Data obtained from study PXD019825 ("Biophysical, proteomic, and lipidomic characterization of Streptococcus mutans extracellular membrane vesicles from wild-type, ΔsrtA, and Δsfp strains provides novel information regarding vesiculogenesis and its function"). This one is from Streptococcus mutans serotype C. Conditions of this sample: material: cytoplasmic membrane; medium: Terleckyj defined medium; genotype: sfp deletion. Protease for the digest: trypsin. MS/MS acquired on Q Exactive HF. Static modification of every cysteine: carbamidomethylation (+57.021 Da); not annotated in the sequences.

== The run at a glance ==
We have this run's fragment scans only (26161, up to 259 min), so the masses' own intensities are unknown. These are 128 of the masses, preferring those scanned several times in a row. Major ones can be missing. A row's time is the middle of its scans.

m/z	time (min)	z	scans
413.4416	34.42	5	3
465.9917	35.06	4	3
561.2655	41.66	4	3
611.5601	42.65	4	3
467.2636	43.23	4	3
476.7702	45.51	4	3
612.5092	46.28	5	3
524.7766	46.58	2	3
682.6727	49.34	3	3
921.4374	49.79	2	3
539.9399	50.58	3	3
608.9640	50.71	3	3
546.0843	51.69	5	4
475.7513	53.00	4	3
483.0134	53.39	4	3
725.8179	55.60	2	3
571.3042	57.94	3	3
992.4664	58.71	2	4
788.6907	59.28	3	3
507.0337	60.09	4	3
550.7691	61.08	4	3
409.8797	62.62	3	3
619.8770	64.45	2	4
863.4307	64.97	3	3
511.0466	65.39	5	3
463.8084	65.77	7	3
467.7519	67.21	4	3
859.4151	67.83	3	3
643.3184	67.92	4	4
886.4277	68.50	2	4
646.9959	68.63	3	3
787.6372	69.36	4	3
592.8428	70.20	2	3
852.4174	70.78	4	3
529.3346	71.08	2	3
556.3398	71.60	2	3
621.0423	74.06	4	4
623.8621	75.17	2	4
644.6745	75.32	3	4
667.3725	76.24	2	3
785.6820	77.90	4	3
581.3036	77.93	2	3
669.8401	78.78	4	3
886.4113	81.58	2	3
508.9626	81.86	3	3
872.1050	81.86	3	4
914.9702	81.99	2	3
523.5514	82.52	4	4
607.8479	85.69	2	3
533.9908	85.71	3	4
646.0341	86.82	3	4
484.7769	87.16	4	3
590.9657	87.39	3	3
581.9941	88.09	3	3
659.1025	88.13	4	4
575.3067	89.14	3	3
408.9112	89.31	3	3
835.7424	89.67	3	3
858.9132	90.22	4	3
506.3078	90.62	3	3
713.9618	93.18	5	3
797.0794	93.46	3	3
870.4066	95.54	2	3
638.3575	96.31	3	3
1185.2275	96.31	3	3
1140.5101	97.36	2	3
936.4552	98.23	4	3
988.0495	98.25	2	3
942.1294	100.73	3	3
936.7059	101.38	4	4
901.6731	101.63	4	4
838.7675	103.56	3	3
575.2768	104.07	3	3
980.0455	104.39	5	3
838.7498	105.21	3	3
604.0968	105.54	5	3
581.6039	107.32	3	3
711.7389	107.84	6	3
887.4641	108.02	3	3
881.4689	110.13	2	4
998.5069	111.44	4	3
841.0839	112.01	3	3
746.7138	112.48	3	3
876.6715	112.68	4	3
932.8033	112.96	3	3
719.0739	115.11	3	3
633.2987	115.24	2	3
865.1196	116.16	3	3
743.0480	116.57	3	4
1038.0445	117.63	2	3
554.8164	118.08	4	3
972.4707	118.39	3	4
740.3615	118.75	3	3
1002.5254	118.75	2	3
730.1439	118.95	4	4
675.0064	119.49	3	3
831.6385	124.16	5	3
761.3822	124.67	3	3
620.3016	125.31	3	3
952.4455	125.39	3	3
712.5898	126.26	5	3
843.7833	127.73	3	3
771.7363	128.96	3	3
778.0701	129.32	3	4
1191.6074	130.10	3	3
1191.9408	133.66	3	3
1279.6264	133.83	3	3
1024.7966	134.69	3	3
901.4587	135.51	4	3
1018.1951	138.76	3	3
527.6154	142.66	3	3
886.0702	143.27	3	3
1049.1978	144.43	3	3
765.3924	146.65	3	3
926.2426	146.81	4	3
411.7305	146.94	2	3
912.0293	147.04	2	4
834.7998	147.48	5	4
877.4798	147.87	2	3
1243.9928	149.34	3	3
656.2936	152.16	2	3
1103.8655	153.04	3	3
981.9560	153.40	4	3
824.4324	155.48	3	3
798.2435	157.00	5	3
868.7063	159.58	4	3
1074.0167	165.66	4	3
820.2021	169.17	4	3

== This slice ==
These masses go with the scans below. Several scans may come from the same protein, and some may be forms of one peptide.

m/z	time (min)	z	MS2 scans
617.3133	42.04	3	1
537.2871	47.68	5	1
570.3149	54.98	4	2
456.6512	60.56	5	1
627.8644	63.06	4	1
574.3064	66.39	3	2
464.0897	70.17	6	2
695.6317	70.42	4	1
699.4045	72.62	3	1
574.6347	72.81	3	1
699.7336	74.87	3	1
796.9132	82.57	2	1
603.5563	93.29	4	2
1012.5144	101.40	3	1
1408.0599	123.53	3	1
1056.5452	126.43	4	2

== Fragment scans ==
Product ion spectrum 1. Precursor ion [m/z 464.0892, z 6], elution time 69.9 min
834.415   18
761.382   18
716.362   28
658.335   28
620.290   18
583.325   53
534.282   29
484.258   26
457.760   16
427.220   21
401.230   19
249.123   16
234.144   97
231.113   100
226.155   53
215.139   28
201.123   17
Leading candidate: EFPKVIEIKIEGTEVTLHRPNDSK
How sure: 0.60
Lower-ranked matches: other (0.40)
Ions assigned:
internal-VT	201.123
internal-TL	215.139
internal-PK	226.155
y2	234.144
a2	249.123
y7++	427.220
b4-H2O	484.258
y9++	534.282
b5-H2O	583.325
y6	716.362

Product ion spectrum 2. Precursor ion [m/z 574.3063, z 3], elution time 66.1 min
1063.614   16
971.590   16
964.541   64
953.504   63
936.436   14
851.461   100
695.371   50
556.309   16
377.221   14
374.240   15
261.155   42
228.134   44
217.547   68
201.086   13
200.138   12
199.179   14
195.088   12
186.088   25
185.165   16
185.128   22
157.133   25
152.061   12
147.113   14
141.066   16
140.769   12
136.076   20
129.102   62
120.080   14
Leading candidate: ANLNNMVIGVSEGFKK
How sure: 0.90
Lower-ranked matches: nothing close
Ions assigned:
imm. F	120.080
y1-H2O	129.102
y1	147.113
b2	186.088
y6	695.371
y8	851.461
y9	964.541
y10	1063.614

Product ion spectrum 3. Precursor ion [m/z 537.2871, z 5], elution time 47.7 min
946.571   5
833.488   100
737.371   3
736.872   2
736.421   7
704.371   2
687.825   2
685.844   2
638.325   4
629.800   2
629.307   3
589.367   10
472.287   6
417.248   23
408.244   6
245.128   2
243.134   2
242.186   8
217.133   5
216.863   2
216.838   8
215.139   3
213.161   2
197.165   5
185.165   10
Leading candidate: VIEIKIEGTEVTLHRPNDSKEM(ox)K
How sure: 0.60
Lower-ranked matches: other (0.40)
Ions assigned:
a2	185.165
b2	213.161
y10++	629.307
y5	638.325
y11++	685.844

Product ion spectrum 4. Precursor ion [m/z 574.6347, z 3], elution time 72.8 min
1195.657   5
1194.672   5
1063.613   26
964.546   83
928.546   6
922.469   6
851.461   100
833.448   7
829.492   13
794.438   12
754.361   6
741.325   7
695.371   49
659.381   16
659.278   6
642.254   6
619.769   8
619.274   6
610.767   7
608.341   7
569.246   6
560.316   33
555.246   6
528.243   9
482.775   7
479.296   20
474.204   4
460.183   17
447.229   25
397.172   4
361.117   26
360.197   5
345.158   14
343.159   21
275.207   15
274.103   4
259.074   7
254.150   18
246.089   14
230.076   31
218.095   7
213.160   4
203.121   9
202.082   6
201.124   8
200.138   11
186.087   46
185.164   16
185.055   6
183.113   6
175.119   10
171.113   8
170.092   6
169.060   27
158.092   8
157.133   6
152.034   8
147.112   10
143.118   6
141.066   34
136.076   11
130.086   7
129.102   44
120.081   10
Against scan 2, the neutral mass is about 0.99 Da heavier. Shared peaks include scan 2's b2, y1, y6, y8, y9 and y10.
Leading candidate: ANLN(deam)NMVIGVSEGFKK
How sure: 0.75
Lower-ranked matches: ANLNN(deam)MVIGVSEGFKK (0.25)
The fragments leave the site open.
Ions assigned for the leading candidate:
imm. F	120.081
y1-H2O	129.102
y1-NH3	130.086
internal-IG-CO	143.118
y1	147.112
a2	158.092
b2-NH3	169.060
internal-IG	171.113
internal-VI-CO	185.164
b2	186.087
internal-N(deam)N-CO	202.082
internal-VI	213.160
internal-NM-CO	218.095
internal-N(deam)N	230.076
internal-NM	246.089
internal-SEG	274.103
y2	275.207
internal-NLN(deam)	343.159
internal-NMV	345.158
internal-N(deam)NM	361.117
b4-NH3	397.172
internal-N(deam)NMV	460.183
internal-LN(deam)NM	474.204
y4	479.296
y9++	482.775
b5	528.243
y5	608.341
b6-NH3	642.254
b6	659.278
y6	695.371
b7-NH3	741.325
y7	794.438
y8-H2O	833.448
y8	851.461
y9	964.546
y10	1063.613

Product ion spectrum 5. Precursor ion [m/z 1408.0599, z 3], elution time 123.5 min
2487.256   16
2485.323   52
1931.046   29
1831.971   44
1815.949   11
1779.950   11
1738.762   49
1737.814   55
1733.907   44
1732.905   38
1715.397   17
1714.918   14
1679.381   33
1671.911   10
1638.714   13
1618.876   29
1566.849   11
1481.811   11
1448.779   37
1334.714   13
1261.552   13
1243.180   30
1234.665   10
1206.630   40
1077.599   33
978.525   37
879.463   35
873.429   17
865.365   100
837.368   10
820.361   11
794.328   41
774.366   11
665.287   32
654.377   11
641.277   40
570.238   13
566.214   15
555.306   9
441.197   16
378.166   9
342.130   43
Leading candidate: SHPDEVEAPEGITFEVPTATAIVVNGINKEVVGQTAAYIR
How sure: 0.90
Lower-ranked matches: nothing close
Ions assigned:
internal-PDEV	441.197
internal-PTATAI	555.306
b5	566.214
internal-PDEVE	570.238
b6	665.287
b7	794.328
a8	837.368
b8	865.365
y8	879.463
y9	978.525
y10	1077.599
y11	1206.630
y24-NH3++	1234.665
y24++	1243.180
b12	1261.552
y12	1334.714
y13	1448.779
y15	1618.876
b15	1638.714
y32++	1679.381
y33++	1714.918
y16	1732.905
y16 isotope	1733.907
b16	1737.814
y17	1831.971
y18	1931.046
y24	2485.323

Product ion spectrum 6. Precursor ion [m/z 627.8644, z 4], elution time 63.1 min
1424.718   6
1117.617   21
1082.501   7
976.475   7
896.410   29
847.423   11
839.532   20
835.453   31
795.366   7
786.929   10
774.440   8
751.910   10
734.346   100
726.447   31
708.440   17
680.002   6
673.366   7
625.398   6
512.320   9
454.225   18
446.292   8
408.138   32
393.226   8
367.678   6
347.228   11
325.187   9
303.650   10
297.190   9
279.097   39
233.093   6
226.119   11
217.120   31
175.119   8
Leading candidate: IGNKVITLPAGVEVTNKDNVVTVK
How sure: 0.90
Lower-ranked matches: nothing close
Ions assigned:
internal-PAG	226.119
internal-PAGV	325.187
y3	347.228
y4	446.292
internal-PAGVE	454.225
b5	512.320
b6	625.398
y12++	673.366
b7-H2O	708.440
b7	726.447
y7	774.440
y15++	786.929
y16++	835.453
b8	839.532
y10	1117.617
Probably mixed in: YDELPEDAFR, charge 2, m/z 627.79; its peaks: y1 175.119, b2 279.097, y3 393.226, b3 408.138, y6 734.346, y7 847.423, y8 976.475

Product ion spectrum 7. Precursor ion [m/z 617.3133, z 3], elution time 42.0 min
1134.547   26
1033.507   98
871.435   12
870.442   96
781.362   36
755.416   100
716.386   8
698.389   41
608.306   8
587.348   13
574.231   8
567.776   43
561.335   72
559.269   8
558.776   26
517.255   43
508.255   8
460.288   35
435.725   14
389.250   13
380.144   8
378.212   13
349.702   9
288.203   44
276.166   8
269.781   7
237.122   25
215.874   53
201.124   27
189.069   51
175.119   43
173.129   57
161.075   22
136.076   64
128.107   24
Leading candidate: unknown

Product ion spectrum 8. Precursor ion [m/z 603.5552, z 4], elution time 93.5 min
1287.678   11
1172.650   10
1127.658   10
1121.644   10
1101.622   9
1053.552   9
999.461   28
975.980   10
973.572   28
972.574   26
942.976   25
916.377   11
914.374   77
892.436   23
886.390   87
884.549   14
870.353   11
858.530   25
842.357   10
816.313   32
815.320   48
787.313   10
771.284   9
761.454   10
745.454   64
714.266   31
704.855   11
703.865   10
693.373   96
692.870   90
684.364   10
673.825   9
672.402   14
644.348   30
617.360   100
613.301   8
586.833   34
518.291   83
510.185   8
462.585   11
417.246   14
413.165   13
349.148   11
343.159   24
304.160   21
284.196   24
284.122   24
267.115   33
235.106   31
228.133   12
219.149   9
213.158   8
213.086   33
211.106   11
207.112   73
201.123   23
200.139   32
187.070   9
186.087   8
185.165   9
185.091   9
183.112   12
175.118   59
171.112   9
Leading candidate: none found

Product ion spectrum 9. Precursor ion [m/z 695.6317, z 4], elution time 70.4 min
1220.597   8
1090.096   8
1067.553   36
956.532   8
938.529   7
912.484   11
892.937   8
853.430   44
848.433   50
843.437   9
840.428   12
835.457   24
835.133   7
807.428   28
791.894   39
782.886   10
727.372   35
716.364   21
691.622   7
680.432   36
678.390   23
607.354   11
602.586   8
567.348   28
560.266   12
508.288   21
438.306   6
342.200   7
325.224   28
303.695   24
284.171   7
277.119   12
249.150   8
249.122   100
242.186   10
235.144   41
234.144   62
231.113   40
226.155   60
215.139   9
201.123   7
Leading candidate: EFPKVIEIKIEGTEVTLHRPNDSK
How sure: 0.99
Lower-ranked matches: nothing close
Ions assigned:
internal-VT	201.123
internal-TL	215.139
internal-PK	226.155
y2	234.144
internal-IK	242.186
a2	249.122
b2	277.119
internal-PKV	325.224
internal-VIE	342.200
internal-PKVI	438.306
y5	560.266
internal-PKVIE	567.348
internal-PKVIEI	680.432
y6	716.364
y13++	727.372
y14-H2O++	782.886
y14++	791.894
b14++	807.428
y22+++	835.133
y15++	848.433
y7	853.430
y16++	912.484
b8-H2O	938.529
b8	956.532
y9	1067.553
y19++	1090.096

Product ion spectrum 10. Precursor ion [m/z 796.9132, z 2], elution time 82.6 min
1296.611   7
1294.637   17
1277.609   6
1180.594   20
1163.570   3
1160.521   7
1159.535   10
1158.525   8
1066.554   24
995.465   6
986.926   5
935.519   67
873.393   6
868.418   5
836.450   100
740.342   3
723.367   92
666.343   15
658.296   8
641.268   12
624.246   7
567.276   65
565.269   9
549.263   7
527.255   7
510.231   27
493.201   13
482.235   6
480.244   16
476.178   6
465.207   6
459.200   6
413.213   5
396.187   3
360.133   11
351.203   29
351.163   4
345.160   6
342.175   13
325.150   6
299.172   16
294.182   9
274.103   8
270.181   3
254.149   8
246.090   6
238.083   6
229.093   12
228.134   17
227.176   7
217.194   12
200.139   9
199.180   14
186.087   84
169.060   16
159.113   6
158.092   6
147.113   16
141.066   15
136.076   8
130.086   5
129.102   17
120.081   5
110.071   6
Compared with scan 2, the neutral mass is about 128.09 Da lighter. Shared peaks include that scan's b2 and y1. Shifted by that mass: that scan's y6 to 567.276 (y5 here), y8 to 723.367 (y7 here), y9 to 836.450 (y8 here), y10 to 935.519 (y9 here).
Leading candidate: ANLNNMVIGVSEGFK
How sure: 0.90
Lower-ranked matches: nothing close
Ions assigned:
imm. F	120.081
y1-H2O	129.102
y1-NH3	130.086
y1	147.113
a2	158.092
b2-NH3	169.060
b2	186.087
internal-NL-CO	200.139
internal-NL	228.134
internal-NN	229.093
internal-NM	246.090
internal-VIG	270.181
internal-SEG	274.103
y2	294.182
b3	299.172
internal-NLN	342.175
internal-NMV	345.160
y3	351.203
internal-NNM	360.133
b4-NH3	396.187
b4	413.213
internal-NNMV	459.200
y4	480.244
b5-NH3	510.231
b5	527.255
y5-H2O	549.263
y5	567.276
b6-NH3	641.268
b6	658.296
y6	666.343
y7	723.367
b7-NH3	740.342
y8	836.450
y9	935.519
y10	1066.554
y11-NH3	1163.570
y11	1180.594
y12-NH3	1277.609
y12	1294.637

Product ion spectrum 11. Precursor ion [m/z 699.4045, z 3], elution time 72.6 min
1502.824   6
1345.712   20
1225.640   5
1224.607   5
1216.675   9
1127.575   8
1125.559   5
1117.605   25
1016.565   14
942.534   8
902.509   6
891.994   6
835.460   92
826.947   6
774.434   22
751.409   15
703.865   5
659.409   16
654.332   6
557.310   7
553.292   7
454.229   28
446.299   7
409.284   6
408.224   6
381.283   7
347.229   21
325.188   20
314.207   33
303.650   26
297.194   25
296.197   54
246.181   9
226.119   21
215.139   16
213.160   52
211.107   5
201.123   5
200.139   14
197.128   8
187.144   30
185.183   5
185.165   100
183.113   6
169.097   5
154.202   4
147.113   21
Against scan 6, this peptide measures about 412.24 Da lighter. Shared peaks include scan 6's y3, y4, y7, y10 and y16++. Shifted by that mass: scan 6's b6 to 213.160 (b2 here), b7 to 314.207 (b3 here).
Leading candidate: VITLPAGVEVTNKDNVVTVK
How sure: 0.99
Lower-ranked matches: nothing close
Ions assigned:
y1	147.113
internal-PA	169.097
internal-VT-H2O	183.113
a2	185.165
internal-VT	201.123
b2	213.160
y4-NH3++	215.139
internal-PAG	226.119
y2	246.181
b3-H2O	296.197
b3	314.207
internal-PAGV	325.188
y3	347.229
b4-H2O	409.284
y4	446.299
internal-PAGVE	454.229
y6	659.409
y14++	751.409
y7	774.434
y16-NH3++	826.947
y16++	835.460
y17++	891.994
y18++	942.534
y9	1016.565
y10	1117.605
y11	1216.675
y12	1345.712

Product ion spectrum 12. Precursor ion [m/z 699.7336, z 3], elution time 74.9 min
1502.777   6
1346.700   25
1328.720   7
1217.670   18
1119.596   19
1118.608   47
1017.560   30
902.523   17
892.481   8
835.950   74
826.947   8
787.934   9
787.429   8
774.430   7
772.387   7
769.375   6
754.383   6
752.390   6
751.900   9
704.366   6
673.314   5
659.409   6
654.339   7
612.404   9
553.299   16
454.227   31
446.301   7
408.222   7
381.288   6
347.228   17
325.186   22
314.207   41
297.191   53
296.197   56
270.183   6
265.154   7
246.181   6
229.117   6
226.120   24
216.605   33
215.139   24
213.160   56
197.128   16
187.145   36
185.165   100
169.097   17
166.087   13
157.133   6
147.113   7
Relative to scan 11, this peptide measures about 0.99 Da heavier. The peaks in common include that scan's b2, b3, y1, y2, y3, y4, y6 and y7. Shifted by that mass, divided by the ion's charge: that scan's y9 to 1017.560, y10 to 1118.608, y11 to 1217.670, y12 to 1346.700, y14++ to 751.900.
Leading candidate: VITLPAGVEVTN(deam)KDNVVTVK
How sure: 0.99
Lower-ranked matches: nothing close
Ions assigned:
y1	147.113
internal-PA	169.097
a2	185.165
b2	213.160
y4-NH3++	215.139
internal-PAG	226.120
internal-VE	229.117
y2	246.181
b3-H2O	296.197
b3	314.207
internal-PAGV	325.186
y3	347.228
y4	446.301
internal-PAGVE	454.227
internal-PAGVEV	553.299
y6	659.409
y14++	751.900
y7	774.430
y15++	787.429
y15++ isotope	787.934
y16-H2O++	826.947
y16++	835.950
y17++	892.481
y8	902.523
y9	1017.560
y10	1118.608
y11	1217.670
y12-H2O	1328.720
y12	1346.700
y14	1502.777

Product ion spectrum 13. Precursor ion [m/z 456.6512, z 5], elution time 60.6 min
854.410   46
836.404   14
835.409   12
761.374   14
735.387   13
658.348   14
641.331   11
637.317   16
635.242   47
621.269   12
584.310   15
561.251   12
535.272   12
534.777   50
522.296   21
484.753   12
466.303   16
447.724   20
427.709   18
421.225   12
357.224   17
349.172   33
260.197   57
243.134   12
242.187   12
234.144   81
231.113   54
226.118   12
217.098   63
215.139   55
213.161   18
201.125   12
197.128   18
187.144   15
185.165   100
Leading candidate: VIEIKIEGTEVTLHRPN(deam)DSK
How sure: 0.90
Lower-ranked matches: nothing close
Ions assigned:
a2	185.165
internal-TL-CO	187.144
internal-TL-H2O	197.128
internal-VT	201.125
b2	213.161
internal-TL	215.139
y2	234.144
internal-IK	242.187
internal-IE	243.134
y3	349.172
y7++	427.709
y9++	534.777
y5	561.251
y10++	584.310
y7-H2O	836.404
y7	854.410

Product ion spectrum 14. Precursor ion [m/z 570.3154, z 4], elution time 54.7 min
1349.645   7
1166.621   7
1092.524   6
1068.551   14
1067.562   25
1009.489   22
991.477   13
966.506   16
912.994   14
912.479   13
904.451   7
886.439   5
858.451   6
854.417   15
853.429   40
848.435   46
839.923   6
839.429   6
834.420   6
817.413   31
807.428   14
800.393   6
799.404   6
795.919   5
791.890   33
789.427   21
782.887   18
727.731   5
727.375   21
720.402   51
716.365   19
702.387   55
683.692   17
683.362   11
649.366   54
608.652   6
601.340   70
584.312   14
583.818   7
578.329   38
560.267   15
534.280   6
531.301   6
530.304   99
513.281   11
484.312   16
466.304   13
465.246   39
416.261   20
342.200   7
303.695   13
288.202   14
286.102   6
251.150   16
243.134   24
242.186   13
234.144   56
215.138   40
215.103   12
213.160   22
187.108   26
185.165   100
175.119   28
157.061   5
Against scan 13, this peptide measures about 0.99 Da lighter. Shared peaks include that scan's b2 and y2. Shifted by that mass, divided by the ion's charge: scan 13's y5 to 560.267, y7 to 853.429, y9++ to 534.280, y10++ to 583.818.
Leading candidate: VIEIKIEGTEVTLHRPNDSK
How sure: 0.99
Lower-ranked matches: nothing close
Ions assigned:
a2	185.165
b2	213.160
y2	234.144
b3	342.200
internal-IEIK	484.312
y9++	534.280
y5	560.267
y10++	583.818
y16+++	608.652
y6	716.365
y13++	727.375
y14-H2O++	782.887
y14++	791.890
y15-H2O++	839.429
y15-NH3++	839.923
y15++	848.435
y7	853.429
y16++	912.479
y8	966.506
y9	1067.562
y10	1166.621
Probably mixed in: DVIHLAASSDTANQLR, charge 3, m/z 570.96; its peaks: y1 175.119, b2 215.103, y2 288.202, y3 416.261, b4 465.246, y4 530.304, b5 578.329, y5 601.340, b6 649.366, y6 702.387, b7 720.402, b8 807.428, y7 817.413, y8 904.451, y9 991.477, b10 1009.489

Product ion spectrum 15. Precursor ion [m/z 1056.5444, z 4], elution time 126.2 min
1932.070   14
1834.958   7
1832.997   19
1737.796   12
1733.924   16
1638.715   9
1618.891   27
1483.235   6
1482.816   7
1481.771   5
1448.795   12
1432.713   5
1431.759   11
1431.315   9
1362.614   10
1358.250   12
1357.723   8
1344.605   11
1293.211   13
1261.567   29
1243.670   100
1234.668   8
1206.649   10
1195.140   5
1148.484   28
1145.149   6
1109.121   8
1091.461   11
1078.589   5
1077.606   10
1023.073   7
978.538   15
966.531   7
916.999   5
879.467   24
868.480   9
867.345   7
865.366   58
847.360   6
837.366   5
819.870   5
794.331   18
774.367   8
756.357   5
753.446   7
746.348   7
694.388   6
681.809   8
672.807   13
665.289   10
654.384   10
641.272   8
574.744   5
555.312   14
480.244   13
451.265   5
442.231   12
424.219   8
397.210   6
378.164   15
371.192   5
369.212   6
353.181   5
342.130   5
Against scan 5, the neutral mass is about 0.99 Da heavier. Recurring here: that scan's b15, b16, y8, y9, y10, y11, y13 and y15. Shifted by that mass, divided by the ion's charge: that scan's y16 to 1733.924, y17 to 1832.997, y18 to 1932.070, y24++ to 1243.670.
Leading candidate: SHPDEVEAPEGITFEVPTATAIVVN(deam)GINKEVVGQTAAYIR
How sure: 0.98
Lower-ranked matches: nothing close
Ions assigned:
internal-PDE	342.130
internal-VPTA	369.212
internal-PTAT	371.192
internal-TFE	378.164
internal-VEAP	397.210
internal-PTATA	442.231
y3	451.265
internal-PTATAI	555.312
b11++	574.744
internal-PDEVEA	641.272
b6	665.289
b13-H2O++	672.807
b13++	681.809
y6	694.388
b14-H2O++	746.348
b7	794.331
b15++	819.870
b8-H2O	847.360
b8	865.366
y8	879.467
y17++	916.999
y18++	966.531
y9	978.538
y19++	1023.073
y10	1077.606
b10	1091.461
y21++	1109.121
b11	1148.484
y23++	1195.140
y11	1206.649
y24-H2O++	1234.668
y24++	1243.670
b12	1261.567
y25++	1293.211
b13-H2O	1344.605
y26++	1357.723
b13	1362.614
y13-NH3	1431.759
y13	1448.795
y15	1618.891
b15	1638.715
y16	1733.924
b16	1737.796
y17	1832.997
y18	1932.070

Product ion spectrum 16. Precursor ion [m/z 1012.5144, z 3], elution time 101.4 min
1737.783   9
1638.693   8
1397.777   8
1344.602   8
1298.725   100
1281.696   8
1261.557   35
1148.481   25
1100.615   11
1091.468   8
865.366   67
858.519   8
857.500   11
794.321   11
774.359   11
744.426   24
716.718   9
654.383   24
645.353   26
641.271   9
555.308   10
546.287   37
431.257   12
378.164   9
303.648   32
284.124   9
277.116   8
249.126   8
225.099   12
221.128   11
Compared with scan 15, the neutral mass is about 1187.63 Da lighter. The peaks in common include that scan's b7, b8, b10, b11, b12, b15 and b16. Moved by the same mass: scan 15's y15 to 431.257 (y4 here), y16 to 546.287 (y5 here), y18 to 744.426 (y7 here).
Leading candidate: SHPDEVEAPEGITFEVPTATAIVVN(deam)GINK
How sure: 0.95
Lower-ranked matches: nothing close
Ions assigned:
b2	225.099
internal-FE	277.116
internal-PEG	284.124
internal-TFE	378.164
y4	431.257
y5	546.287
internal-PTATAI	555.308
internal-PDEVEA	641.271
y6	645.353
y7	744.426
b7	794.321
y8	857.500
b8	865.366
b10	1091.468
y11	1100.615
b11	1148.481
b12	1261.557
y13-NH3	1281.696
y13	1298.725
b13-H2O	1344.602
y14	1397.777
b15	1638.693
b16	1737.783

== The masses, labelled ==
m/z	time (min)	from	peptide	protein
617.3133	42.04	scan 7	unlabelled	-
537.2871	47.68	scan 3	VIEIKIEGTEVTLHRPNDSKEM(ox)K (uncertain)	rplF, if the peptide is right
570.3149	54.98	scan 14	VIEIKIEGTEVTLHRPNDSK	rplF
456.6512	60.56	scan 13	VIEIKIEGTEVTLHRPN(deam)DSK	rplF
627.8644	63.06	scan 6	IGNKVITLPAGVEVTNKDNVVTVK	rplF
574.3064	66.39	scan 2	ANLNNMVIGVSEGFKK	rplF
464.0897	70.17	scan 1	EFPKVIEIKIEGTEVTLHRPNDSK (uncertain)	rplF, if the peptide is right
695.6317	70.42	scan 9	EFPKVIEIKIEGTEVTLHRPNDSK	rplF
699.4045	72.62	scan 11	VITLPAGVEVTNKDNVVTVK	rplF
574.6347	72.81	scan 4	ANLN(deam)NMVIGVSEGFKK (site uncertain)	rplF
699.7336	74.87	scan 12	VITLPAGVEVTN(deam)KDNVVTVK	rplF
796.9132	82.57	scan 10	ANLNNMVIGVSEGFK	rplF
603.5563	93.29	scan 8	unlabelled	-
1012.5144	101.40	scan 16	SHPDEVEAPEGITFEVPTATAIVVN(deam)GINK	rplF
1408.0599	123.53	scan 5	SHPDEVEAPEGITFEVPTATAIVVNGINKEVVGQTAAYIR	rplF
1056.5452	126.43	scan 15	SHPDEVEAPEGITFEVPTATAIVVN(deam)GINKEVVGQTAAYIR	rplF

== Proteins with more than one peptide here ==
- Scans 2, 4, 5, 6, 9, 10, 11, 12, 13, 14, 15 and 16: 8 peptides of Large ribosomal subunit protein uL6 (rplF, Q8DS28). These scans cover residues 4-27, 36-59, 70-85 and 110-149 of its 178 residues. Scans 1 and 3 may belong here too.